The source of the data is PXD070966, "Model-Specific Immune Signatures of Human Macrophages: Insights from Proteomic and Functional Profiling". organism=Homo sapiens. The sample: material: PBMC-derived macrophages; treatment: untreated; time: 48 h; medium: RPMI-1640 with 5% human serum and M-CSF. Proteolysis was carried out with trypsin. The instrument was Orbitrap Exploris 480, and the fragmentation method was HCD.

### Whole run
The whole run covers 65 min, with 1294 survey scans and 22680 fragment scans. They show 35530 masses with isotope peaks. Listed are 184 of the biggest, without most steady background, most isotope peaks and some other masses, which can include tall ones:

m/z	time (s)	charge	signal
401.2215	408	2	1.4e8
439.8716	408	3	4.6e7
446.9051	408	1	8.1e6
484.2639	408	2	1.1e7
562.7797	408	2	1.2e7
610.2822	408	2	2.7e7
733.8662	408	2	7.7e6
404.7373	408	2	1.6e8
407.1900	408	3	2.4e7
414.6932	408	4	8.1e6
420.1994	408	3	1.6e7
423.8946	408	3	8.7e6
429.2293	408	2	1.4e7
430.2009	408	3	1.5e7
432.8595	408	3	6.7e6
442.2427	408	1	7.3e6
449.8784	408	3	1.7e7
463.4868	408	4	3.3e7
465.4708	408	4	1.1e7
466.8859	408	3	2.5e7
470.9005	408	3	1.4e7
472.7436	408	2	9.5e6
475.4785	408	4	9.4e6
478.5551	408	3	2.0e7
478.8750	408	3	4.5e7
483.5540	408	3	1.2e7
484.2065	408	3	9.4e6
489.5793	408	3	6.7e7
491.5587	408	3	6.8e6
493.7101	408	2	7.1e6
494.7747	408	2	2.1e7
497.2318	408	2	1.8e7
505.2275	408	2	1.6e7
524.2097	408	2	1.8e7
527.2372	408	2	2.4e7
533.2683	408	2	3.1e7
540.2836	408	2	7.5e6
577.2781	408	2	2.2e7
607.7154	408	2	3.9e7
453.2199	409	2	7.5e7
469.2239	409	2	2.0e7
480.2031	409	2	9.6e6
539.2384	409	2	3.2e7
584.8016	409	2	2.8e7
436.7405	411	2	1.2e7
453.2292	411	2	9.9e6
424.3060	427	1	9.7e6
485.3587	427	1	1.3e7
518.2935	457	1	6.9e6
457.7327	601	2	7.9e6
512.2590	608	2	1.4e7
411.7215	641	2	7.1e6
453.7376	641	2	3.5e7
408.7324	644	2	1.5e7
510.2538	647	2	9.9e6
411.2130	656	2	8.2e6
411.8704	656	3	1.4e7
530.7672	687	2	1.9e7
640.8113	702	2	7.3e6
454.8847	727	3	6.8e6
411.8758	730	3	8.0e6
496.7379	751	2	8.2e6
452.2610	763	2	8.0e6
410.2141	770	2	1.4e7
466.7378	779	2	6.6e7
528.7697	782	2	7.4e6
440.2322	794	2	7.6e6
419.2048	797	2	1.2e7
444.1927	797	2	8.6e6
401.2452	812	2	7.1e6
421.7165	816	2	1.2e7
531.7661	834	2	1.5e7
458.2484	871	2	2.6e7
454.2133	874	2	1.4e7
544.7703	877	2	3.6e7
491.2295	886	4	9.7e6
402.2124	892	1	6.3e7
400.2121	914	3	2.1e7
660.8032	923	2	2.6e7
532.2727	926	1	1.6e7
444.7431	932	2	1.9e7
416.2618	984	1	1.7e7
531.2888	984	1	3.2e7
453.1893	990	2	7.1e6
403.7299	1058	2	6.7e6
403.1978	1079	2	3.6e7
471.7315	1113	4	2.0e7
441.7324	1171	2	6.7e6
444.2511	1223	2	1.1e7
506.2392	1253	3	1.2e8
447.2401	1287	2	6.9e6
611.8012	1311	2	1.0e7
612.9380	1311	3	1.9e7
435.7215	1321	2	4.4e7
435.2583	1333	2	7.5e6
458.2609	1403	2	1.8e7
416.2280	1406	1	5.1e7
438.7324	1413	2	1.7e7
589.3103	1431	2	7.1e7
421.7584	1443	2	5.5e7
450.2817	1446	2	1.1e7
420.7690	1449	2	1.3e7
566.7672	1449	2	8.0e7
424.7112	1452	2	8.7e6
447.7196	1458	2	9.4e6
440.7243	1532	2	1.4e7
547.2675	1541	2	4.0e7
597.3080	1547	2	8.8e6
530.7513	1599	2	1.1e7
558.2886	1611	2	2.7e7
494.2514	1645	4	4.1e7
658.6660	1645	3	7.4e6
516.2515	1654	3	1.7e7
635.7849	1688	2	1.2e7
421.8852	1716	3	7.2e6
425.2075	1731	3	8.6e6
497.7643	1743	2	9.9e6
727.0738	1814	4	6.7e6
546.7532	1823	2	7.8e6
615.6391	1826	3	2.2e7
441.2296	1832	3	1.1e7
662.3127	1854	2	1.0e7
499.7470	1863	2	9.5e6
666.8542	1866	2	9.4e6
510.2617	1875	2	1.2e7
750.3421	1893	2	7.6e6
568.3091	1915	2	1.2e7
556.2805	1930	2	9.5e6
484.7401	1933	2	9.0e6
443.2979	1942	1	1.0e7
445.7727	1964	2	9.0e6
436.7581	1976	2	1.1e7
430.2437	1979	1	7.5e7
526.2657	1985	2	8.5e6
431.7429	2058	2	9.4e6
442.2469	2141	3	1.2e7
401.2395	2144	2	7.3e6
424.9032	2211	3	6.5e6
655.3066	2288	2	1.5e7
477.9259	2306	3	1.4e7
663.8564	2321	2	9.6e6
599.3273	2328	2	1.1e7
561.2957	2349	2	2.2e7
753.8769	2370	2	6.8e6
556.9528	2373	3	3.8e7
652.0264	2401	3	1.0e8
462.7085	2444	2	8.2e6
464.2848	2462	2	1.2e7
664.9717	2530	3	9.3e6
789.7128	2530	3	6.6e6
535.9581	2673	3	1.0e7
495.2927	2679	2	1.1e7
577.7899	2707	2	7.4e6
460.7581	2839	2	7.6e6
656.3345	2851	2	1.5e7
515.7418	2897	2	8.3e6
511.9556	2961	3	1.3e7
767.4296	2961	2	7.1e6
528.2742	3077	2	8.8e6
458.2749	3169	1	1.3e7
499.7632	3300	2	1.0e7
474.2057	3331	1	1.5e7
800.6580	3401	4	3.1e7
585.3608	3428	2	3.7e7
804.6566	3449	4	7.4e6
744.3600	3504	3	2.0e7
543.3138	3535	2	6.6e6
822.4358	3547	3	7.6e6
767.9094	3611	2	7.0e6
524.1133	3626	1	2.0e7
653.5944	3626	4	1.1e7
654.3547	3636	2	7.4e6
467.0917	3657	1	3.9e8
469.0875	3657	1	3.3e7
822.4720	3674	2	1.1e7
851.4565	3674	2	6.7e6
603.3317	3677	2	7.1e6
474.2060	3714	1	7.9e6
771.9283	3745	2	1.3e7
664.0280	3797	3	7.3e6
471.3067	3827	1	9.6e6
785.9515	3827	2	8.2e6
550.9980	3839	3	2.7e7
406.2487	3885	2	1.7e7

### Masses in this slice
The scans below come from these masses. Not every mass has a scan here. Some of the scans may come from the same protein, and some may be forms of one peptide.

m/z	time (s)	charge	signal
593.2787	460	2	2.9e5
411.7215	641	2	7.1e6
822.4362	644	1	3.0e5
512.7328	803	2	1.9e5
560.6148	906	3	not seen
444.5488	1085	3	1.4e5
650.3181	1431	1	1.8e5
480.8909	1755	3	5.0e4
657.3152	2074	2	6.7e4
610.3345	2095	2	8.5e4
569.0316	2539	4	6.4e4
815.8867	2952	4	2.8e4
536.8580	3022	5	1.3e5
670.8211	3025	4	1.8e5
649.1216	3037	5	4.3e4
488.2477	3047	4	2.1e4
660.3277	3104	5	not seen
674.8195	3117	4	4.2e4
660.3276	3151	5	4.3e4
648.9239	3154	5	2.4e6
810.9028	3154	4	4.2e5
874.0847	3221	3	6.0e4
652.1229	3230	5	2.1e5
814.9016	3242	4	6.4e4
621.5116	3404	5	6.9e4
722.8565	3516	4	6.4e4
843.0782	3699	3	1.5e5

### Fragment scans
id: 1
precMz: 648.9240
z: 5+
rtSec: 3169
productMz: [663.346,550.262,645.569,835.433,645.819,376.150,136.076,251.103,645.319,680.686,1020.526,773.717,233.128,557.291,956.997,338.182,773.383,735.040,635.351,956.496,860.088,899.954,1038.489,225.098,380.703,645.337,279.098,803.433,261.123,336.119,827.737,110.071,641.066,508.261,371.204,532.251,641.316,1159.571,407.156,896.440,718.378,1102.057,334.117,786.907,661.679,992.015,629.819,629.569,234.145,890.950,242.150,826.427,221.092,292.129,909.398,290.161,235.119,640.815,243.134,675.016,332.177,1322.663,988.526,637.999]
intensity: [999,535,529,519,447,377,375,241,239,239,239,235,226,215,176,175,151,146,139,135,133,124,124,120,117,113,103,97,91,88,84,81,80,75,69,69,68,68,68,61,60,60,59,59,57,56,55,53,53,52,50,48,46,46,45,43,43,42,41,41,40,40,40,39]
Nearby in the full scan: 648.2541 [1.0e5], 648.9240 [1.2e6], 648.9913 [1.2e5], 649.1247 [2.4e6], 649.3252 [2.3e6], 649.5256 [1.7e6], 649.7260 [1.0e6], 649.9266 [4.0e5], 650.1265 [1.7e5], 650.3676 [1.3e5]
Peak labels: 110.071 Imm-H, 136.076 Imm-Y, 221.092 int(YG), 225.098 b2, 233.128 int(PY-CO), 234.145 y2, 235.119 int(PH), 242.150 int(QI), 243.134 int(LE), 251.103 int(YD-CO), 261.123 int(PY), 279.098 int(YD), 292.129 int(YGA), 332.177 b6 2+, 336.119 int(DYG), 338.182 b3, 371.204 y3, 376.150 int(PYD), 380.703 b7 2+, 407.156 int(DYGA), 508.261 y4, 532.251 b5-H2O, 550.262 b5, 557.291 y14 3+, 635.351 a6, 637.999 y16 3+, 645.319 precursor-H2O 5+, 645.337 b6-H2O, 661.679 y17 3+, 663.346 b6, 680.686 y18 3+, 718.378 y12 2+, 735.040 y19 3+, 773.383 y20 3+, 773.717 y20 3+ iso1, 786.907 y13 2+, 803.433 y14-CH4SO 2+, 826.427 y14-H2O 2+, 827.737 y21 3+, 835.433 y14 2+, 860.088 y22 3+, 890.950 y15-H2O 2+, 896.440 y7, 899.954 y15 2+, 956.496 y16 2+, 956.997 y16 2+ iso1, 988.526 y18-CH4SO 2+, 992.015 y17 2+, 1020.526 y18 2+, 1038.489 b9, 1102.057 y19 2+, 1159.571 y20 2+, 1322.663 y11
Matches: {"HSLPDLPYDYGALEPHINAQIM[Oxidation]QLHHSK": 0.99}

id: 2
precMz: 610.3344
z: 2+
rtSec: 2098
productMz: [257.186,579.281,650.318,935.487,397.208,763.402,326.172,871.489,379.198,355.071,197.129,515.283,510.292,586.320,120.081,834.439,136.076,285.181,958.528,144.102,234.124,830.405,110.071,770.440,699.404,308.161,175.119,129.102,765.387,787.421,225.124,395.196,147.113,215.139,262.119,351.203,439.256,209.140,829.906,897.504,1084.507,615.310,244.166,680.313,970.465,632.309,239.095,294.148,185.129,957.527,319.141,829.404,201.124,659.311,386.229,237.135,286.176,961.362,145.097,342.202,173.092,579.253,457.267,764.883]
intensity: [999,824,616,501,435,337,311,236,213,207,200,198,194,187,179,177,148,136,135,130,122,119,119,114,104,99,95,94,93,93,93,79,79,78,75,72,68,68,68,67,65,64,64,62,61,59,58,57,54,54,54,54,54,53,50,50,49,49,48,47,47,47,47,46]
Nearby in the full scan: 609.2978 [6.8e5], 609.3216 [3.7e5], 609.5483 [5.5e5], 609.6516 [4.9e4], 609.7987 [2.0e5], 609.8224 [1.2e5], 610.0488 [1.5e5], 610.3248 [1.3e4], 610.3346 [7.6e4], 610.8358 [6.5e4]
Peak labels: 129.102 y1-H2O, 147.113 y1, 215.139 a2, 225.124 b2-H2O, 286.176 int(TLA), 294.148 y2, 395.196 y3, 439.256 b4-H2O, 457.267 b4, 515.283 y5-CH4SO, 579.281 y5, 586.320 y6-CH4SO, 632.309 y6-H2O, 650.318 y6, 699.404 y7-CH4SO, 763.402 y7
Matches: {"EIITLAPSTM[Oxidation]K": 0.98}

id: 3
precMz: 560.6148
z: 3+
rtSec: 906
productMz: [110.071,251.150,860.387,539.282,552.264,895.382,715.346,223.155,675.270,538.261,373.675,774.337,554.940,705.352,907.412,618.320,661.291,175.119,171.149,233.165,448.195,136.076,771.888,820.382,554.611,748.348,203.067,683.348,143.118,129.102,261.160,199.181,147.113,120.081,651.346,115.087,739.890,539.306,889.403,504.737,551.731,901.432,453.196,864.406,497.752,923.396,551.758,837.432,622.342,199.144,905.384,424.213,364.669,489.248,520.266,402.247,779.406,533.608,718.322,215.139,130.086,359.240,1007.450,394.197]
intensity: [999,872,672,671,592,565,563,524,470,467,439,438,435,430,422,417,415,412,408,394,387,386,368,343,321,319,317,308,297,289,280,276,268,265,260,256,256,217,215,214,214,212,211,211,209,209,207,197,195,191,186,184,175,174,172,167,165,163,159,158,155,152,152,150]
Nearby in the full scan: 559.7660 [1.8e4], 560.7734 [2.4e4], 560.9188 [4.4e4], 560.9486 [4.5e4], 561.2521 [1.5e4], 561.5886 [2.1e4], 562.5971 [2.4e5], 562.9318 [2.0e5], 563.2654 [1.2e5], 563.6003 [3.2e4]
Peak labels: 110.071 Imm-H, 175.119 y1, 223.155 a2, 251.150 b2, 394.197 y6 2+, 402.247 y3, 497.752 b9 2+, 538.261 b5, 539.282 precursor-CH4SO 3+, 539.306 y4, 554.611 precursor-H2O 3+, 554.940 precursor-NH3 3+, 622.342 y5-CH4SO, 651.346 b6, 683.348 y12-CH4SO 2+, 715.346 y12 2+, 739.890 y13-CH4SO 2+, 771.888 y13 2+, 779.406 b7, 837.432 y7-CH4SO, 901.432 y7
Matches: {"HLGTEIQNTM[Oxidation]HNIR": 0.99}

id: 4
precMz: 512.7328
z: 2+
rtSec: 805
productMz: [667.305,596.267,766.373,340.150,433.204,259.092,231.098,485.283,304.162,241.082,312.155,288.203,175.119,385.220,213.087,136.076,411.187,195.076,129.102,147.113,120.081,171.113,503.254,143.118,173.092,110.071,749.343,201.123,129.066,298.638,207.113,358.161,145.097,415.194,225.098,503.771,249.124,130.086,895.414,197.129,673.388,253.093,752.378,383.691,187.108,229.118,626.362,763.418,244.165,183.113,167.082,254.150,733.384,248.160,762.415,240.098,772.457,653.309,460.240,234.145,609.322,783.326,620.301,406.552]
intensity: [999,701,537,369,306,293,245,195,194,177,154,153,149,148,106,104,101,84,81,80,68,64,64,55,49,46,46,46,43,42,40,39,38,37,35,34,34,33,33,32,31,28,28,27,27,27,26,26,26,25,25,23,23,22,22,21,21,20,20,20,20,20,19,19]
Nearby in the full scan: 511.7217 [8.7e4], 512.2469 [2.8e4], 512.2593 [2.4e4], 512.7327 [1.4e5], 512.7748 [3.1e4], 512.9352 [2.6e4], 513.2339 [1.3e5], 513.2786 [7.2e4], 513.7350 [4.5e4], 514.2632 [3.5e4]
Peak labels: 136.076 Imm-Y, 143.118 int(VA-CO), 171.113 int(VA), 175.119 y1, 201.123 int(EV-CO), 229.118 int(EV), 231.098 a2, 241.082 b2-H2O, 259.092 b2, 298.638 y4 2+, 304.162 y2, 340.150 b3-H2O, 358.161 b3, 383.691 y6 2+, 411.187 b4-H2O, 415.194 y3-H2O, 433.204 y3, 596.267 y4, 667.305 y5, 749.343 y6-NH3, 766.373 y6, 895.414 y7
Matches: {"EEVAYEER": 0.99}

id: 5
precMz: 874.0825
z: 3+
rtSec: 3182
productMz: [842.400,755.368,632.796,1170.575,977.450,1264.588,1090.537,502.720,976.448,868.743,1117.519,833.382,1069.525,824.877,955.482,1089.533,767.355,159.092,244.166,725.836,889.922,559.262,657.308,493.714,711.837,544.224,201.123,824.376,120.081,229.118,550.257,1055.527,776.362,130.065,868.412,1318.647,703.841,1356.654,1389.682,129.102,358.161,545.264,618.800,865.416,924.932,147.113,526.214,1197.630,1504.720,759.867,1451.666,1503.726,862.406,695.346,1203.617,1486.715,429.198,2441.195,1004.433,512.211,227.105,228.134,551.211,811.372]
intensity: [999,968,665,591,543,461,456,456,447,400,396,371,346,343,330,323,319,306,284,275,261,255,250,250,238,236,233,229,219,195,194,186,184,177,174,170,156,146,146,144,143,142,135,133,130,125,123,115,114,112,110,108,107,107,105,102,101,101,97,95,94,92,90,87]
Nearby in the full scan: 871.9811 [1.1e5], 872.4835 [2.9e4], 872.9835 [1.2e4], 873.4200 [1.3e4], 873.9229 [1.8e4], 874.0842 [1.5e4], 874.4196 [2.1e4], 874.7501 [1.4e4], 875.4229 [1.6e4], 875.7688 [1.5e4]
Peak labels: 120.081 Imm-F, 129.102 y1-H2O, 147.113 y1, 159.092 Imm-W, 201.123 int(SI), 228.134 int(NL), 244.166 y2, 493.714 b10-H2O 2+, 502.720 b10 2+, 512.211 int(PNGGGE), 550.257 b11-H2O 2+, 559.262 b11 2+, 632.796 b12 2+, 725.836 b13 2+, 755.368 y8, 767.355 b14-H2O 2+, 776.362 b14 2+, 833.382 b15 2+, 842.400 y9, 868.412 precursor-NH3 3+, 868.743 precursor-NH3 3+ iso1, 889.922 b16 2+, 924.932 b17-NH3 2+, 955.482 y10, 1004.433 b10, 1069.525 y11, 1117.519 b11, 1170.575 y12, 1264.588 b12, 1356.654 y13, 1503.726 y14, 1504.720 y14 iso1
Matches: {"FNGGGHIN[Ammonia-loss]HSIFWTNLSPNGGGEPK": 0.20, "FN[Ammonia-loss]GGGHINHSIFWTNLSPNGGGEPK": 0.20}
The fragments leave the site open.

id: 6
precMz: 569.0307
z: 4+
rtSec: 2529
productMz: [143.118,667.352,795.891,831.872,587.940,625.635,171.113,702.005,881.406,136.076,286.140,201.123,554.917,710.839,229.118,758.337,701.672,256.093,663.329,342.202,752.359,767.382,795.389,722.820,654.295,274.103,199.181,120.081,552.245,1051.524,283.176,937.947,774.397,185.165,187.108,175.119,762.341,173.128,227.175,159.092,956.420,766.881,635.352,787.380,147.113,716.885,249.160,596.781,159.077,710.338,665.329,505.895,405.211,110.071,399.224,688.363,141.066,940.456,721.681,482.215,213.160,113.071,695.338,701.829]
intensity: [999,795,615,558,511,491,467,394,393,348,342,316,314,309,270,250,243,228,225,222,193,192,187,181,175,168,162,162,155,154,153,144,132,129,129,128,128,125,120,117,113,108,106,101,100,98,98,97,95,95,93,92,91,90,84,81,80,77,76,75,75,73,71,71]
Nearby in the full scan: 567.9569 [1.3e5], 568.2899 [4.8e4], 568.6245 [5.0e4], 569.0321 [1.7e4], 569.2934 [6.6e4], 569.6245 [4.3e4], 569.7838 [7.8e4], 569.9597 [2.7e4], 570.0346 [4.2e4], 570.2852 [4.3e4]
Peak labels: 110.071 Imm-H, 120.081 Imm-F, 143.118 a2, 171.113 b2, 175.119 y1, 185.165 int(LV-CO), 199.181 int(LL-CO), 201.123 int(LD-CO), 213.160 int(LV), 227.175 int(LL), 229.118 int(LD), 256.093 int(SEG-H2O), 274.103 int(SEG), 286.140 b3, 342.202 int(LDL), 399.224 b4, 482.215 y13 3+, 505.895 y14 3+, 554.917 y15 3+, 587.940 y16 3+, 596.781 y11 2+, 625.635 y17 3+, 654.295 y12 2+, 663.329 y18 3+, 701.672 y19 3+, 702.005 y19 3+ iso1, 722.820 y13 2+, 758.337 y14 2+, 762.341 y7, 831.872 y15 2+, 881.406 y16 2+, 937.947 y17 2+, 956.420 y9
Matches: {"GLDLLVFAHDHVGHGQSEGER": 0.99}

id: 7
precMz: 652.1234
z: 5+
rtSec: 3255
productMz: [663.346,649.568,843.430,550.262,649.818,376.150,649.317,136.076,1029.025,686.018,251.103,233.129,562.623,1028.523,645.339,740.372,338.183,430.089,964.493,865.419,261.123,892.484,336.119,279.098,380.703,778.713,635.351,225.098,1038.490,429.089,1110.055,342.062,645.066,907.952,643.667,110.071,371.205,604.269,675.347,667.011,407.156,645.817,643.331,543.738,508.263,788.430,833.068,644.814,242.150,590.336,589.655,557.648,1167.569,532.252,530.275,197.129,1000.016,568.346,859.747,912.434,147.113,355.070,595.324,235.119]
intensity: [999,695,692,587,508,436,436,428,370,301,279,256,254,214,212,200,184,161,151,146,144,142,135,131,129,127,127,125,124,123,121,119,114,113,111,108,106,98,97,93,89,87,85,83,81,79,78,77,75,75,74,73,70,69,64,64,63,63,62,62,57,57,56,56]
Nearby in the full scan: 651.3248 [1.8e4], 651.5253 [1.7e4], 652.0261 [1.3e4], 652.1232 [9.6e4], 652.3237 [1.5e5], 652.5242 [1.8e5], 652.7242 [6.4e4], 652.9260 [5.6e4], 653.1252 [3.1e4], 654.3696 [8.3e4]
Relative to scan 1, this peptide measures about 16.00 Da heavier. Shared peaks include scan 1's b2, b3, b5, b6, b7 2+, b9, y3 and y4. Moved by the same mass, divided by the ion's charge: scan 1's y7 to 912.434, y14 2+ to 843.430, y14 3+ to 562.623, y15 2+ to 907.952, y16 2+ to 964.493.
Peak labels: 110.071 Imm-H, 136.076 Imm-Y, 147.113 y1, 225.098 b2, 233.129 int(PY-CO), 235.119 int(PH), 242.150 int(QI), 251.103 int(YD-CO), 261.123 int(PY), 279.098 int(YD), 336.119 int(DYG), 338.183 b3, 371.205 y3, 376.150 int(PYD), 380.703 b7 2+, 407.156 int(DYGA), 508.263 y4, 530.275 y13 3+, 532.252 b5-H2O, 550.262 b5, 562.623 y14 3+, 635.351 a6, 643.331 y16 3+, 643.667 y16 3+ iso1, 645.339 b6-H2O, 663.346 b6, 667.011 y17 3+, 686.018 y18 3+, 740.372 y19 3+, 778.713 y20 3+, 833.068 y21 3+, 843.430 y14 2+, 865.419 y22 3+, 907.952 y15 2+, 912.434 y7, 964.493 y16 2+, 1000.016 y17 2+, 1028.523 y18 2+, 1029.025 y18 2+ iso1, 1038.490 b9, 1110.055 y19 2+, 1167.569 y20 2+
Matches: {"HSLPDLPYDYGALEPHINAQIM[Dioxidation]QLHHSK": 0.90}

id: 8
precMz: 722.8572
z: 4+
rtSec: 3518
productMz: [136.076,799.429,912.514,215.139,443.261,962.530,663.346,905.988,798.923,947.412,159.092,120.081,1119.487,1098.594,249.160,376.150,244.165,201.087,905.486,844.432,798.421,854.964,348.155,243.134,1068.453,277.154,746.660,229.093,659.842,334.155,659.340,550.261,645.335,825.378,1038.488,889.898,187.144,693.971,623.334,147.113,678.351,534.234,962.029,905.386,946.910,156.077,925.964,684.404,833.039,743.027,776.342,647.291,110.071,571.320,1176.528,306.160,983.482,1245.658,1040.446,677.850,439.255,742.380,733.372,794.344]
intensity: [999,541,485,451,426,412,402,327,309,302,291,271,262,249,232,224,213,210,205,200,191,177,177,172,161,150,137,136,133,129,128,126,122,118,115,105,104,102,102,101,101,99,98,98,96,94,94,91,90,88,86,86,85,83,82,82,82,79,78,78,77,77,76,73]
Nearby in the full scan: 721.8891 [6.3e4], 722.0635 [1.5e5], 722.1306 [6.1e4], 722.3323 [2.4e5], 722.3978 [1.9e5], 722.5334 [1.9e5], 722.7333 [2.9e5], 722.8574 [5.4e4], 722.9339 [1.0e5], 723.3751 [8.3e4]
Compared with scan 1, the neutral mass is about 352.18 Da lighter. Shared peaks include that scan's b5, b6 and b9. Moved by the same mass, divided by the ion's charge: scan 1's y4 to 156.077 (y1 here), y14 2+ to 659.340 (y11 2+ here), y18 2+ to 844.432 (y15 2+ here), y19 2+ to 925.964 (y16 2+ here), y20 2+ to 983.482 (y17 2+ here).
Peak labels: 110.071 Imm-H, 136.076 Imm-Y, 156.077 y1, 376.150 int(PYD), 439.255 int(LPDL), 550.261 b5, 645.335 b6-H2O, 659.340 y11 2+, 659.842 y11 2+ iso1, 663.346 b6, 742.380 b7-H2O, 844.432 y15 2+, 925.964 y16 2+, 983.482 y17 2+, 1038.488 b9
Matches: {"HSLPDLPYDYGALEPHINAQIM[Oxidation]QLH": 0.70, "HSLPDLPYDYGALEP[Oxidation]HINAQIMQLH": 0.10, "HSLPDLPYDYGALEPH[Oxidation]INAQIMQLH": 0.05}
The fragments leave the site open.

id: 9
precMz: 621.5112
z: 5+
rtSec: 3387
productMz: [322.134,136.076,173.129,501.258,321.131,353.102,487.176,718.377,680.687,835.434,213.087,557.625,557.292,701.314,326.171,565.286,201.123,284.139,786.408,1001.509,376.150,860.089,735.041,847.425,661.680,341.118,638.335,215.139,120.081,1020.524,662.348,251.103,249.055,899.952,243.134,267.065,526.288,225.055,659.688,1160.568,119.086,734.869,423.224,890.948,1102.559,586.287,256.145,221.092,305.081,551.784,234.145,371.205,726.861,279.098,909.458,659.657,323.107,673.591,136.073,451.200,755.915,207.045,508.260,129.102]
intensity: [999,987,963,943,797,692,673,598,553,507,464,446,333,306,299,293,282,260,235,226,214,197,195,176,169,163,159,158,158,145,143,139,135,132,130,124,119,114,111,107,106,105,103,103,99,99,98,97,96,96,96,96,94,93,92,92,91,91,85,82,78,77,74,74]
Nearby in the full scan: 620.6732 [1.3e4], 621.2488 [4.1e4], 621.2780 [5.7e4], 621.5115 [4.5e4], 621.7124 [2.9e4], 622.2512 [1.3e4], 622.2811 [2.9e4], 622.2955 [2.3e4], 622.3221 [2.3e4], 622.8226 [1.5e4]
Relative to scan 1, this peptide measures about 137.06 Da lighter. Shared peaks include that scan's y14 2+, y14 3+, y15 2+, y17 3+, y18 2+, y18 3+, y19 3+ and y22 3+. Shifted by that mass: scan 1's b3 to 201.123 (b2 here), b6 to 526.288 (b5 here).
Peak labels: 129.102 y1-H2O, 136.076 Imm-Y, 173.129 a2, 201.123 b2, 234.145 y2, 326.171 int(LPD), 371.205 y3, 376.150 int(PYD), 423.224 int(PDLP), 508.260 y4, 526.288 b5, 557.292 y14 3+, 557.625 y14 3+ iso1, 586.287 int(PDLPY), 661.680 y17 3+, 680.687 y18 3+, 701.314 int(PDLPYD), 718.377 y12 2+, 735.041 y19 3+, 786.408 b7, 835.434 y14 2+, 860.089 y22 3+, 890.948 y15-H2O 2+, 899.952 y15 2+, 1020.524 y18 2+
Matches: {"SLPDLPYDYGALEPHINAQIM[Oxidation]QLHHSK": 0.85}

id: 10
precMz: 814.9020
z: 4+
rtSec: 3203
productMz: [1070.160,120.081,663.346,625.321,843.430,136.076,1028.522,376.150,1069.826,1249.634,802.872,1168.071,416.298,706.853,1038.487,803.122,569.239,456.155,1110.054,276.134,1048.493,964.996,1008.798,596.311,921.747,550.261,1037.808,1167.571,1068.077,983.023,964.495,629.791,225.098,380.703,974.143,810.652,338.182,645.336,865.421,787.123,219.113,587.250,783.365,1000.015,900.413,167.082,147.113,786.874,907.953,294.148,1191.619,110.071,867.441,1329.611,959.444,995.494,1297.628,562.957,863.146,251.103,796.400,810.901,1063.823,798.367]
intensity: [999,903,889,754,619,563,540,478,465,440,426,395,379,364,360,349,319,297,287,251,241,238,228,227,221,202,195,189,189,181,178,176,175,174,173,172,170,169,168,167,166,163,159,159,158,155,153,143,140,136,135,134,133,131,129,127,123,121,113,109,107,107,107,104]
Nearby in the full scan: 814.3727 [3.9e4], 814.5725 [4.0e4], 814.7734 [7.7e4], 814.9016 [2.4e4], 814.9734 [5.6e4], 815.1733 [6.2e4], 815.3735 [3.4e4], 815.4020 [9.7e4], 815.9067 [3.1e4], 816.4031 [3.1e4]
Peak labels: 110.071 Imm-H, 136.076 Imm-Y, 147.113 y1, 225.098 b2, 338.182 b3, 376.150 int(PYD), 380.703 b7 2+, 550.261 b5, 629.791 b11 2+, 645.336 b6-H2O, 663.346 b6, 810.652 precursor-NH3 4+, 810.901 precursor-NH3 4+ iso1, 843.430 y14 2+, 865.421 y22 3+, 907.953 y15 2+, 964.495 y16 2+, 964.996 y16 2+ iso1, 1000.015 y17 2+, 1028.522 y18 2+, 1038.487 b9, 1110.054 y19 2+, 1167.571 y20 2+, 1168.071 y20 2+ iso1, 1297.628 y22 2+, 1329.611 b12
Matches: {"HSLPDLPYDYGALEP[Oxidation]HINAQIM[Oxidation]QLHHSK": 0.10, "HSLPDLPYDYGALEPHINAQIM[Oxidation]QLH[Oxidation]HSK": 0.10, "HSLPDLPYDYGALEPHINAQIM[Oxidation]QLHH[Oxidation]SK": 0.10, "HSLPDLPYDYGALEPH[Oxidation]INAQIM[Oxidation]QLHHSK": 0.10}
The fragments leave the site open.

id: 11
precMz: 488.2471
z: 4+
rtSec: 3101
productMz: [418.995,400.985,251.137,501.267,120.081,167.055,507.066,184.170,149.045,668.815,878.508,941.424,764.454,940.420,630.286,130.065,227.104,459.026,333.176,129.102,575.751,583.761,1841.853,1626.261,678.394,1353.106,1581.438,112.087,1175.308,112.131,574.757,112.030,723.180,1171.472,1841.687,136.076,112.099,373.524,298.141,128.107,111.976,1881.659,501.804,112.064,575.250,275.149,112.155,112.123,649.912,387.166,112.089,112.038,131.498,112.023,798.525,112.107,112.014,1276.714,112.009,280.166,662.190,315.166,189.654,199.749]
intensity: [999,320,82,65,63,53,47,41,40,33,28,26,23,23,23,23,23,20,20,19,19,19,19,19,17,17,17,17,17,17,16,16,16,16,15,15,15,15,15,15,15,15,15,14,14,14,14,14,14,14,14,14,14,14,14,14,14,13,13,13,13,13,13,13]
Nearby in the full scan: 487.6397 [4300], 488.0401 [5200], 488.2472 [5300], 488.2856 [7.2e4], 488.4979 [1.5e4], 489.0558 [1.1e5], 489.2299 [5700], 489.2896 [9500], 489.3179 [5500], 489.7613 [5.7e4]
Peak labels: 120.081 Imm-F, 129.102 y1-H2O, 251.137 y5 2+, 315.166 y3-H2O, 333.176 y3, 501.267 y5, 574.757 b9-H2O 2+, 575.250 b9-NH3 2+, 575.751 b9-NH3 2+ iso1, 583.761 b9 2+, 668.815 b11 2+, 940.420 b7, 941.424 b7 iso1
Matches: {"QFHFHGWPEIGIPAEGK": 0.90}

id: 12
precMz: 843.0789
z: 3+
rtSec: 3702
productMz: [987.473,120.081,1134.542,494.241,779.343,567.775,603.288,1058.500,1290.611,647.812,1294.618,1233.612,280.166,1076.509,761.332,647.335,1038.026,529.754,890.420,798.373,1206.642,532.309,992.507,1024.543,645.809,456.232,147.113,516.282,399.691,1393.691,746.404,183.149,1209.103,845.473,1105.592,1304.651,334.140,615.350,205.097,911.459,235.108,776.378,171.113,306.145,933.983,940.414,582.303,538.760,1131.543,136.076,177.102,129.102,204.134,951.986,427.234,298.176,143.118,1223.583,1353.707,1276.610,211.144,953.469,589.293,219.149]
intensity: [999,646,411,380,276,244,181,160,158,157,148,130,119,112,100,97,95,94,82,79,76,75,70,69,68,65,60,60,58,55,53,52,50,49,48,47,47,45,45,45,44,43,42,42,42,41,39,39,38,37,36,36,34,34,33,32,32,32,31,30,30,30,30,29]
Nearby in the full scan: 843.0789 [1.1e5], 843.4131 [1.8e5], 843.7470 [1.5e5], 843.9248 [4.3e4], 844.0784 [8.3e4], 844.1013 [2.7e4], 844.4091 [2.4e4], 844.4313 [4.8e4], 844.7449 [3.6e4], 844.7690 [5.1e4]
Peak labels: 120.081 Imm-F, 129.102 y1-H2O, 143.118 a2, 147.113 y1, 171.113 b2, 183.149 int(PI-CO), 211.144 int(PI), 235.108 int(SF), 280.166 int(TVP-H2O), 298.176 int(TVP), 306.145 int(SFA), 494.241 y9 2+, 516.282 int(PISFA), 532.309 y5, 567.775 y10 2+, 615.350 int(PISFAV), 647.335 y6, 761.332 b8-H2O, 776.378 y7, 779.343 b8, 890.420 y8, 987.473 y9, 1058.500 b11-H2O, 1076.509 b11, 1134.542 y10, 1223.583 b12, 1233.612 y11, 1276.610 b13-H2O, 1294.618 b13, 1304.651 y12, 1393.691 b14
Matches: {"GIGM[Oxidation]GM[Oxidation]TVPISFAVFPNEDGSLQK": 0.99}

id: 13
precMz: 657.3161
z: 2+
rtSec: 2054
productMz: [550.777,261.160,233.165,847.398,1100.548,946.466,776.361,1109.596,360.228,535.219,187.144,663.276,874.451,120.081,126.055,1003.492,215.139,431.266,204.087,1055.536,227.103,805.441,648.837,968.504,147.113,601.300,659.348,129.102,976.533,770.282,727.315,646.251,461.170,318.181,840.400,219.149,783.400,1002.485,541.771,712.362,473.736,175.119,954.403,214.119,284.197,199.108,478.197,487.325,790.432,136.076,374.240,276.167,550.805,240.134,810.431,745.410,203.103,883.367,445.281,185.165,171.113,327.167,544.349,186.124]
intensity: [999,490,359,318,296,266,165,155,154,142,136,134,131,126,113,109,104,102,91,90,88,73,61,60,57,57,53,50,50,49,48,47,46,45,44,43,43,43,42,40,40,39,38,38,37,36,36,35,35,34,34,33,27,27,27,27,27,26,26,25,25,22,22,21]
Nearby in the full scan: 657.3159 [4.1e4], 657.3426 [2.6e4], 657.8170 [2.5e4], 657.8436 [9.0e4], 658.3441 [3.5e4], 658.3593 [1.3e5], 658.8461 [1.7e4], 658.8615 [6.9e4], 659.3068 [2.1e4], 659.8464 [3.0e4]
Peak labels: 120.081 Imm-F, 129.102 y1-H2O, 147.113 y1, 233.165 a2, 261.160 b2, 284.197 int(VAL), 318.181 int(FVA), 360.228 b3, 431.266 b4, 544.349 b5, 770.282 y6, 883.367 y7, 954.403 y8
Matches: {"LFVALQGC[Carbamidomethyl]M[Dioxidation]DK": 0.85}

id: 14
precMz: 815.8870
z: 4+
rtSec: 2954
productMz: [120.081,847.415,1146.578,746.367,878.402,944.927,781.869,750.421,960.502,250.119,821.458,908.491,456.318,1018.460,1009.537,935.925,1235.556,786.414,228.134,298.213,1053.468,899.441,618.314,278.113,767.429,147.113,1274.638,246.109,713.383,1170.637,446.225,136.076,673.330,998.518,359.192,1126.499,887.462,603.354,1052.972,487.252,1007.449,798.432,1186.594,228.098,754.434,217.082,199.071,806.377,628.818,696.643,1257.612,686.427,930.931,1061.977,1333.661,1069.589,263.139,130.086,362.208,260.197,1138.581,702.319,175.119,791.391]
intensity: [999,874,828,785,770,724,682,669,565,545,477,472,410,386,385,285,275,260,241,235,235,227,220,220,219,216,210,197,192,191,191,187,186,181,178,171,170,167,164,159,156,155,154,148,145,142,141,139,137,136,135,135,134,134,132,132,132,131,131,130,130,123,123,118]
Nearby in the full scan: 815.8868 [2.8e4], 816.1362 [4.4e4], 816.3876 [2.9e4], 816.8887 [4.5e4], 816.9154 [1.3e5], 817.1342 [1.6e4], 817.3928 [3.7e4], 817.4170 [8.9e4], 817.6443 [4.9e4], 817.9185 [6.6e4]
Peak labels: 120.081 Imm-F, 130.086 y1-NH3, 136.076 Imm-Y, 147.113 y1, 199.071 int(SE-H2O), 217.082 int(SE), 250.119 a2, 260.197 y2, 278.113 b2, 456.318 y4, 603.354 y5, 686.427 y6-CH4SO, 750.421 y6, 821.458 y7, 908.491 y8, 935.925 b17-H2O 2+, 944.927 b17 2+, 1009.537 y9, 1018.460 b18 2+, 1052.972 b19-H2O 2+, 1053.468 b19-NH3 2+, 1061.977 b19 2+, 1126.499 b20 2+, 1138.581 y10
Matches: {"NYSEGLTM[Oxidation]HTHIVSTSNFSETSAFM[Oxidation]PVLK": 0.90}
Likely interfering peptide: YVVVTGITPTPLGEGK, charge 2, m/z 815.96; its peaks: 263.139 b2, 362.208 b3, 798.432 y8, 1069.589 y11, 1170.637 y12

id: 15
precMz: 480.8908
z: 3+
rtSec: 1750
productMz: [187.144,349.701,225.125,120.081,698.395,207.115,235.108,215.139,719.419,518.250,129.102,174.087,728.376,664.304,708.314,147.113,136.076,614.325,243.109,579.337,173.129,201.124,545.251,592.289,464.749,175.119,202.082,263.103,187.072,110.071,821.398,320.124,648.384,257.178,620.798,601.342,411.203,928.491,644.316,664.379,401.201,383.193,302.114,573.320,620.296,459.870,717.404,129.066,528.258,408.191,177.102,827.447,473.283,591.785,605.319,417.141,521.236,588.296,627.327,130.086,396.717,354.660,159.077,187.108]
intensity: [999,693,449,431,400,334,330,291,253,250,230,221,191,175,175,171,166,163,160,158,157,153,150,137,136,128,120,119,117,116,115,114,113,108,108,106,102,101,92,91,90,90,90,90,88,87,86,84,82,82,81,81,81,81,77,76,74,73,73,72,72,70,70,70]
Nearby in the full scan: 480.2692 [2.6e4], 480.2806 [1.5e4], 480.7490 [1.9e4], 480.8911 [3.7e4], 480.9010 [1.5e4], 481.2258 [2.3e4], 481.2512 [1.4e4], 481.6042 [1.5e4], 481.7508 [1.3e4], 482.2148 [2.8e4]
Peak labels: 110.071 Imm-H, 120.081 Imm-F, 129.102 y1-H2O, 130.086 y1-NH3, 136.076 Imm-Y, 147.113 y1, 174.087 a2, 202.082 b2, 320.124 int(GFD), 354.660 y5 2+, 408.191 y3, 411.203 y6 2+, 518.250 y8 2+, 545.251 y4, 588.296 y10-CH4SO 2+, 591.785 y9 2+, 620.296 y10 2+, 620.798 y10 2+ iso1, 644.316 y5-CH4SO, 708.314 y5, 821.398 y6
Matches: {"NSGFDVLYHNM[Oxidation]K": 0.99}
Likely interfering peptide: TIEGITVTVHM[Oxidation]PK, charge 3, m/z 481.26; its peaks: 215.139 b2, 401.201 b4, 528.258 y4, 627.327 y5, 728.376 y6, 827.447 y7, 928.491 y8

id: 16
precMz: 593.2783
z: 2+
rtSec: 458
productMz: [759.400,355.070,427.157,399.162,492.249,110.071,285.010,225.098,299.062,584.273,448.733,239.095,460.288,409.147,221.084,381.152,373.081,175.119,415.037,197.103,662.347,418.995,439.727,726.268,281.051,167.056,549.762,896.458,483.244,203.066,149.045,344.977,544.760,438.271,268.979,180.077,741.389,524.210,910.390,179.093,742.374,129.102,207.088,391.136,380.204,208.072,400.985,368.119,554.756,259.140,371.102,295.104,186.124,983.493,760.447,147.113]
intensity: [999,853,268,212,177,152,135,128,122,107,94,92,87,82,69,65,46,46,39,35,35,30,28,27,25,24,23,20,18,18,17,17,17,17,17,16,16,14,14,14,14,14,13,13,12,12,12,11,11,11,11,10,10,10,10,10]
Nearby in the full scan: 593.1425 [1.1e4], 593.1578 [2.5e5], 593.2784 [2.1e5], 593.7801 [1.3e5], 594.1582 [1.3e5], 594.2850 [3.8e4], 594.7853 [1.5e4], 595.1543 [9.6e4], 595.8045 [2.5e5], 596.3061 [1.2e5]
Peak labels: 110.071 Imm-H, 175.119 y1, 197.103 int(SH-CO), 203.066 b2, 207.088 int(SH-H2O), 225.098 int(SH), 259.140 y2-NH3, 380.204 y7 2+, 399.162 a4, 409.147 b4-H2O, 427.157 b4, 439.727 y8-H2O 2+, 448.733 y8 2+, 460.288 y4, 483.244 y9-H2O 2+, 492.249 y9 2+, 524.210 b5, 549.762 y10 2+, 584.273 precursor-H2O 2+, 662.347 y6, 726.268 b7, 741.389 y7-H2O, 742.374 y7-NH3, 759.400 y7, 896.458 y8, 910.390 b9, 983.493 y9
Matches: {"SDSHPSDALTR": 0.99}

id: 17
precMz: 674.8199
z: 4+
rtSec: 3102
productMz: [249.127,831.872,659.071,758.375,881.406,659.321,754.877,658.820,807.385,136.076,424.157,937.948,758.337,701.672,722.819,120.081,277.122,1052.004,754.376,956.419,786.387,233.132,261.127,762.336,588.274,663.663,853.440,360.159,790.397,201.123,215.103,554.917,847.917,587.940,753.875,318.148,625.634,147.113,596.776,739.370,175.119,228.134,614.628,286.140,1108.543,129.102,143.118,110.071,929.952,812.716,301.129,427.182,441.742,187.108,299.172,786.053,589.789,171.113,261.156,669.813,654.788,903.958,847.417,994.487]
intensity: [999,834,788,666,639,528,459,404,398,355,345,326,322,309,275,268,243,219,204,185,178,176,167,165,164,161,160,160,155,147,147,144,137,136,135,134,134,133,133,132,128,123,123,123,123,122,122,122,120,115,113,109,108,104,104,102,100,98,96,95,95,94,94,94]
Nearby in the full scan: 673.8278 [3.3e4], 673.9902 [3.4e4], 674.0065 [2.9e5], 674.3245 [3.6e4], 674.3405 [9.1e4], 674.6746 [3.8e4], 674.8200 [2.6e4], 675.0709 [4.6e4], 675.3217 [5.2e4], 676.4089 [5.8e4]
Relative to scan 6, the neutral mass is about 423.16 Da heavier. The peaks in common include that scan's y14 2+, y15 2+, y15 3+, y16 2+, y16 3+, y17 2+, y17 3+ and y19 3+.
Peak labels: 110.071 Imm-H, 120.081 Imm-F, 143.118 int(GL-CO), 171.113 int(GL), 175.119 y1, 233.132 int(LM[Oxidation]-CO), 249.127 a2, 261.127 int(LM[Oxidation]), 277.122 b2, 286.140 int(GLD), 318.148 int(LM[Oxidation]G), 360.159 b3-CH4SO, 424.157 b3, 554.917 y15 3+, 587.940 y16 3+, 588.274 y16 3+ iso1, 596.776 y11 2+, 625.634 y17 3+, 658.820 precursor-CH4SO 4+, 659.071 precursor-CH4SO 4+ iso1, 659.321 precursor-CH4SO 4+ iso2, 701.672 y19 3+, 722.819 y13 2+, 739.370 y20 3+, 758.337 y14 2+, 758.375 y21 3+, 762.336 y7, 807.385 y22 3+, 831.872 y15 2+, 881.406 y16 2+, 937.948 y17 2+, 956.419 y9, 994.487 y18 2+, 1052.004 y19 2+, 1108.543 y20 2+
Matches: {"M[Dioxidation]LM[Oxidation]GLDLLVFAHDHVGHGQSEGER": 0.85}

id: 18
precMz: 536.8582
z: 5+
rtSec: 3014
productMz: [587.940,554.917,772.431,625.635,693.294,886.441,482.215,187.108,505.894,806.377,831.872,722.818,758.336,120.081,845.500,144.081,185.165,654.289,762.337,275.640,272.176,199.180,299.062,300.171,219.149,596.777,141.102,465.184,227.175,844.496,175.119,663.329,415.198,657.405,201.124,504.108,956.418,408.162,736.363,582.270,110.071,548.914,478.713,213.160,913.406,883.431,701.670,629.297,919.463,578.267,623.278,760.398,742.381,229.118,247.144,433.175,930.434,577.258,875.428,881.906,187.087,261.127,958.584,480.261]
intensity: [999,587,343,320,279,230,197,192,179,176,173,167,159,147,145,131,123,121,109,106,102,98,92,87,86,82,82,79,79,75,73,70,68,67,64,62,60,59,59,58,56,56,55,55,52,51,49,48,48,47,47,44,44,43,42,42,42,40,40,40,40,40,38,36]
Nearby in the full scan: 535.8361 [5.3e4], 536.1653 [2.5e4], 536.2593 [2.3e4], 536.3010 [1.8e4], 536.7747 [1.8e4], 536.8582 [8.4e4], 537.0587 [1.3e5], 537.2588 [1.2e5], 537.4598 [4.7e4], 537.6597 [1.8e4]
Against scan 17, the neutral mass is about 16.00 Da lighter. Recurring here: that scan's y11 2+, y13 2+, y14 2+, y15 2+, y15 3+, y16 3+, y17 3+ and y19 3+. Moved by the same mass: scan 17's b2 to 261.127, b3 to 408.162.
Peak labels: 110.071 Imm-H, 120.081 Imm-F, 175.119 y1, 185.165 int(LV-CO), 199.180 int(LL-CO), 201.124 int(LD-CO), 213.160 int(LV), 219.149 int(VF-CO), 227.175 int(LL), 229.118 int(LD), 247.144 int(VF), 261.127 b2, 408.162 b3, 433.175 int(M[Oxidation]GLD), 465.184 b4, 478.713 y9 2+, 482.215 y13 3+, 505.894 y14 3+, 554.917 y15 3+, 577.258 y5, 578.267 b5, 587.940 y16 3+, 596.777 y11 2+, 625.635 y17 3+, 629.297 b6-CH4SO, 654.289 y12 2+, 663.329 y18 3+, 693.294 b6, 701.670 y19 3+, 722.818 y13 2+, 742.381 b7-CH4SO, 758.336 y14 2+, 762.337 y7, 806.377 b7, 831.872 y15 2+, 919.463 b8, 956.418 y9
Matches: {"M[Oxidation]LM[Oxidation]GLDLLVFAHDHVGHGQSEGER": 0.99}

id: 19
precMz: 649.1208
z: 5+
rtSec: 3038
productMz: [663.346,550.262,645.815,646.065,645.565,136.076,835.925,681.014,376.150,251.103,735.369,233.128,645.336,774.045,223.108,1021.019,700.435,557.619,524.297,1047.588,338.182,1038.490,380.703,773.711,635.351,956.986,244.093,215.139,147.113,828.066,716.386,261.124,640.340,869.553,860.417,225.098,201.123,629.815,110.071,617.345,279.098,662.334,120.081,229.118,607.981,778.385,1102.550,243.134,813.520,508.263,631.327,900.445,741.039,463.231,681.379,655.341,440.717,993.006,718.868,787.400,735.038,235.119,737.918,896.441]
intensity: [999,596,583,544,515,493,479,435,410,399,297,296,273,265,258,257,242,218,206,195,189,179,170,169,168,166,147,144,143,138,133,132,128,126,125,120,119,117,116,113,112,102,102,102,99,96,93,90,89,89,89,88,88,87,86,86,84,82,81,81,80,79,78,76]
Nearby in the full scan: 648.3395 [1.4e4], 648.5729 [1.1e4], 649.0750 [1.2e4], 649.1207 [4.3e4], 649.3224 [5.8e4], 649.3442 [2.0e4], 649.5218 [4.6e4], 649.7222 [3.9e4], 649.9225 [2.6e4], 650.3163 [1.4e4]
Against scan 1, the neutral mass is about 0.98 Da heavier. Shared peaks include that scan's b2, b3, b5, b6, b7 2+, b9, y4 and y7. Shifted by that mass, divided by the ion's charge: scan 1's y12 2+ to 718.868, y13 2+ to 787.400, y14 2+ to 835.925, y14 3+ to 557.619, y15 2+ to 900.445.
Peak labels: 110.071 Imm-H, 136.076 Imm-Y, 147.113 y1, 201.123 int(SL), 215.139 int(LE-CO), 225.098 b2, 229.118 int(DL), 233.128 int(PY-CO), 235.119 int(PH), 243.134 int(LE), 251.103 int(YD-CO), 261.124 int(PY), 279.098 int(YD), 338.182 b3, 376.150 int(PYD), 380.703 b7 2+, 463.231 int(PHIN[Deamidated]), 508.263 y4, 550.262 b5, 557.619 y14 3+, 635.351 a6, 645.336 b6-H2O, 662.334 y11 2+, 663.346 b6, 681.014 y18 3+, 718.868 y12 2+, 735.369 y19 3+, 773.711 y20 3+, 774.045 y20 3+ iso1, 787.400 y13 2+, 828.066 y21 3+, 835.925 y14 2+, 860.417 y22 3+, 896.441 y7, 900.445 y15 2+, 956.986 y16 2+, 1021.019 y18 2+, 1038.490 b9, 1102.550 y19 2+
Matches: {"HSLPDLPYDYGALEPHIN[Deamidated]AQIM[Oxidation]QLHHSK": 0.80, "HSLPDLPYDYGALEPHINAQ[Deamidated]IM[Oxidation]QLHHSK": 0.15}
The fragments leave the site open.

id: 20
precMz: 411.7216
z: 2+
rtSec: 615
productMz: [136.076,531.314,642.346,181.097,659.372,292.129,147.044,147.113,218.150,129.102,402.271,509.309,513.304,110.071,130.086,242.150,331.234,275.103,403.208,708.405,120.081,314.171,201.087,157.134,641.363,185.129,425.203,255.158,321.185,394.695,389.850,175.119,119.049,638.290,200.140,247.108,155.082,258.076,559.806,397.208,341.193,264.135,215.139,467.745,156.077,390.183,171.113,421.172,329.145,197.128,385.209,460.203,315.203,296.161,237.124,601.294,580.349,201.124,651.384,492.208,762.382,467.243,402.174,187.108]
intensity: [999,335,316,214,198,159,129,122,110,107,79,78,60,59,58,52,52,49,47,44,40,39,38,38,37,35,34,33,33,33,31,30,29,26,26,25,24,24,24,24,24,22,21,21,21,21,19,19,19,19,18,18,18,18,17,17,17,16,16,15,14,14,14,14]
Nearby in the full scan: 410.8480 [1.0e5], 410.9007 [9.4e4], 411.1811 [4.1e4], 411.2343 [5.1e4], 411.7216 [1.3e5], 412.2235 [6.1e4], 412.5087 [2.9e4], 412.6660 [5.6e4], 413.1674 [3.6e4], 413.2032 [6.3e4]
Peak labels: 129.102 y1-H2O, 130.086 y1-NH3, 136.076 Imm-Y, 147.113 y1, 157.134 int(AL-CO), 185.129 int(AL), 200.140 y2-H2O, 201.087 int(EA), 201.124 y2-NH3, 218.150 y2, 264.135 a2, 275.103 b2-NH3, 292.129 b2, 296.161 int(EAL-H2O), 314.171 int(EAL), 321.185 y6-H2O 2+, 329.145 int(QEA), 331.234 y3, 385.209 int(EALA), 402.271 y4, 403.208 precursor-NH3 2+, 421.172 b3, 492.208 b4, 513.304 y5-H2O, 531.314 y5, 641.363 y6-H2O, 642.346 y6-NH3, 659.372 y6
Matches: {"YQEALAK": 0.99}
Likely interfering peptide: LGAAPPPAK, charge 2, m/z 411.25; its peaks: 171.113 b2, 242.150 b3, 315.203 y3, 509.309 y5, 580.349 y6, 651.384 y7, 708.405 y8

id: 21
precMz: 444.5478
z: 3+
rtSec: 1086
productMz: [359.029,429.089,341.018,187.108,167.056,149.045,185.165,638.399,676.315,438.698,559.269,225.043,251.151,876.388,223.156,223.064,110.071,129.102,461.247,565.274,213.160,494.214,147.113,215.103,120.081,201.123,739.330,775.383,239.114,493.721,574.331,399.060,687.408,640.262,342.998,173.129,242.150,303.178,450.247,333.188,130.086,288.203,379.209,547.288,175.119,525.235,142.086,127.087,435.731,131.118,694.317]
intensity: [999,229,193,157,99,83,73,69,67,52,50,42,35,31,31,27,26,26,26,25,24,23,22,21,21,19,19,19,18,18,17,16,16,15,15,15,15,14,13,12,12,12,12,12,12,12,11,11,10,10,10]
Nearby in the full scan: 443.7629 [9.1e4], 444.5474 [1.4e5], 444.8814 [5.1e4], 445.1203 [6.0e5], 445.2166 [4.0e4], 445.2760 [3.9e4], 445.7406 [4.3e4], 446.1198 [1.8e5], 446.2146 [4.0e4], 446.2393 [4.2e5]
Peak labels: 110.071 Imm-H, 129.102 y1-H2O, 130.086 y1-NH3, 147.113 y1, 187.108 a2, 215.103 b2, 438.698 y7 2+, 493.721 y8-H2O 2+, 494.214 y8-NH3 2+, 525.235 y4, 559.269 y9 2+, 640.262 y5, 739.330 y6, 876.388 y7
Matches: {"DVLQHVDSM[Dioxidation]QK": 0.75}

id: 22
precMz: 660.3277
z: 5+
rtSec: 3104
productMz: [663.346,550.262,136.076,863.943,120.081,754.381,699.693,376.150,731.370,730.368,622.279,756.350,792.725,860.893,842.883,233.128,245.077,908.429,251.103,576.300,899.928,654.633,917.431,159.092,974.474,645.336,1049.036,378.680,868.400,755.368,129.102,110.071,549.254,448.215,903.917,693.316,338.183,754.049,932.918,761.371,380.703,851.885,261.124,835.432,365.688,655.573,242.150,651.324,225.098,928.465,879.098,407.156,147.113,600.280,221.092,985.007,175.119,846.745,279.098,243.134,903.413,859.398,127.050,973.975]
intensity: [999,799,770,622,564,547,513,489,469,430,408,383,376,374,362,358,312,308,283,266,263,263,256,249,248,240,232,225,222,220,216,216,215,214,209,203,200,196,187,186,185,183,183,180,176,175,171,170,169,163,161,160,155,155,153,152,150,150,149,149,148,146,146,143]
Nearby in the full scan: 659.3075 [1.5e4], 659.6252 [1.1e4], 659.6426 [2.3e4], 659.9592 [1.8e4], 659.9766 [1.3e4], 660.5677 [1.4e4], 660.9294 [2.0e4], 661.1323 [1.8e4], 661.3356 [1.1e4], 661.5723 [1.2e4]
Peak labels: 110.071 Imm-H, 129.102 y1-H2O, 136.076 Imm-Y, 147.113 y1, 225.098 b2, 242.150 int(GAL), 338.183 b3, 376.150 int(PYD), 380.703 b7 2+, 407.156 int(DYGA), 550.262 b5, 576.300 y14 3+, 645.336 b6-H2O, 663.346 b6, 699.693 y18 3+, 754.049 y19 3+, 846.745 y21 3+, 863.943 y14 2+, 879.098 y22 3+, 928.465 y15 2+, 985.007 y16 2+, 1049.036 y18 2+
Matches: {"HSLPDLPYDYGALEPHINAQIM[Oxidation]QLH[Carbamidomethyl]HSK": 0.10, "HSLPDLPYDYGALEPHINAQIM[Oxidation]QLHH[Carbamidomethyl]SK": 0.10, "HSLPDLPYDYGALEPH[Carbamidomethyl]INAQIM[Oxidation]QLHHSK": 0.10}
The fragments leave the site open.

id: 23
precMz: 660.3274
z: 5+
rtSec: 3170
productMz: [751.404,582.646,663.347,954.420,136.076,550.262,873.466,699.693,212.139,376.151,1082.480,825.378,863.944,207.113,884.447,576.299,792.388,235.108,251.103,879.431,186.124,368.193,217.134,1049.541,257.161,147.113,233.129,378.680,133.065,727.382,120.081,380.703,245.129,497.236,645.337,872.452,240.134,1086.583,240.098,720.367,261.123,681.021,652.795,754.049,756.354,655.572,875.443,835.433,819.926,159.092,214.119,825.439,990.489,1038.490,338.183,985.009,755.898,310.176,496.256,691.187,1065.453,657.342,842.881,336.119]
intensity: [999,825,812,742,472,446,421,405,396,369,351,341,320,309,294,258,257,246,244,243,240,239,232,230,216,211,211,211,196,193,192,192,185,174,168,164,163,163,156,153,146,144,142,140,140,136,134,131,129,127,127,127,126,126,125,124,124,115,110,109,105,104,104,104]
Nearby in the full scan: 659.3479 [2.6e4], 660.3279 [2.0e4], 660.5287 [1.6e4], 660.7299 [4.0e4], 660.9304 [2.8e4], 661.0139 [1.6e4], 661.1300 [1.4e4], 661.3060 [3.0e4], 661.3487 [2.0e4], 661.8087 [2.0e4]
Peak labels: 136.076 Imm-Y, 147.113 y1, 336.119 int(DYG), 338.183 b3, 376.151 int(PYD), 380.703 b7 2+, 550.262 b5, 576.299 y14 3+, 645.337 b6-H2O, 663.347 b6, 699.693 y18 3+, 754.049 y19 3+, 792.388 y20 3+, 863.944 y14 2+, 985.009 y16 2+, 1038.490 b9
Matches: {"HSLPDLPYDYGALEPHINAQIM[Oxidation]QLH[Carbamidomethyl]HSK": 0.10, "HSLPDLPYDYGALEPHINAQIM[Oxidation]QLHH[Carbamidomethyl]SK": 0.10, "HSLPDLPYDYGALEPH[Carbamidomethyl]INAQIM[Oxidation]QLHHSK": 0.10}
The fragments leave the site open.

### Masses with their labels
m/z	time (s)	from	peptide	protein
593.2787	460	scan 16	SDSHPSDALTR	ACADVL
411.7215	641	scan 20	YQEALAK	SOD2
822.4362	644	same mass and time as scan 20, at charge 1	YQEALAK	SOD2
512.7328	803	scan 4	EEVAYEER	HEBP1
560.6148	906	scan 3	HLGTEIQNTM[Oxidation]HNIR	TBC1D2
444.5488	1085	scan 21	DVLQHVDSM[Dioxidation]QK (uncertain)	MGLL, if the peptide is right
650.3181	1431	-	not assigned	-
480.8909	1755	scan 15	NSGFDVLYHNM[Oxidation]K	FCHO2
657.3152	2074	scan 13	LFVALQGC[Carbamidomethyl]M[Dioxidation]DK	ACADVL
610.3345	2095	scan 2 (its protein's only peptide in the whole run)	EIITLAPSTM[Oxidation]K	ACTBL2 (rests on one peptide)
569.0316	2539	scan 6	GLDLLVFAHDHVGHGQSEGER	MGLL
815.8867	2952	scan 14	NYSEGLTM[Oxidation]HTHIVSTSNFSETSAFM[Oxidation]PVLK	SEC31A
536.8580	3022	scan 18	M[Oxidation]LM[Oxidation]GLDLLVFAHDHVGHGQSEGER	MGLL
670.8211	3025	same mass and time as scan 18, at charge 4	M[Oxidation]LM[Oxidation]GLDLLVFAHDHVGHGQSEGER	MGLL
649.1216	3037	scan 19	HSLPDLPYDYGALEPHIN[Deamidated]AQIM[Oxidation]QLHHSK (site uncertain)	SOD2
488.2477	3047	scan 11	QFHFHGWPEIGIPAEGK	PTPRE
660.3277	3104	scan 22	HSLPDLPYDYGALEPHINAQIM[Oxidation]QLH[Carbamidomethyl]HSK (only a guess)	SOD2, if the peptide is right
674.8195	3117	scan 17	M[Dioxidation]LM[Oxidation]GLDLLVFAHDHVGHGQSEGER	MGLL
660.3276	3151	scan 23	HSLPDLPYDYGALEPHINAQIM[Oxidation]QLH[Carbamidomethyl]HSK (only a guess)	SOD2, if the peptide is right
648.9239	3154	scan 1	HSLPDLPYDYGALEPHINAQIM[Oxidation]QLHHSK	SOD2
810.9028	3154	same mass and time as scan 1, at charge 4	HSLPDLPYDYGALEPHINAQIM[Oxidation]QLHHSK	SOD2
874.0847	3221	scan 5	FNGGGHIN[Ammonia-loss]HSIFWTNLSPNGGGEPK (only a guess)	SOD2, if the peptide is right
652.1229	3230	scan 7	HSLPDLPYDYGALEPHINAQIM[Dioxidation]QLHHSK	SOD2
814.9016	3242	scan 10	HSLPDLPYDYGALEP[Oxidation]HINAQIM[Oxidation]QLHHSK (only a guess)	SOD2, if the peptide is right
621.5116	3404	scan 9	SLPDLPYDYGALEPHINAQIM[Oxidation]QLHHSK	SOD2
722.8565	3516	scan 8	HSLPDLPYDYGALEPHINAQIM[Oxidation]QLH (site uncertain)	SOD2
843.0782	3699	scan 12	GIGM[Oxidation]GM[Oxidation]TVPISFAVFPNEDGSLQK	HEBP1

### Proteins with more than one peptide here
- Scans 1, 7, 8, 9, 19 and 20: 4 peptides of Superoxide dismutase [Mn], mitochondrial (SOD2, P04179). These scans cover residues 26-53 and 69-75 of its 222 residues. Scans 5, 10, 22 and 23 may belong here too.
- Scans 4 and 12: 2 peptides of Heme-binding protein 1 (HEBP1, Q9NRV9). These scans cover residues 27-34 and 73-96 of its 189 residues.
- Scans 6, 17 and 18: 2 peptides of Monoglyceride lipase (MGLL, Q99685). These scans cover residues 64-87 of its 303 residues. Scan 21 may belong here too.
- Scans 13 and 16: 2 peptides of Very long-chain specific acyl-CoA dehydrogenase, mitochondrial (ACADVL, P49748). These scans cover residues 52-62 and 470-480 of its 655 residues.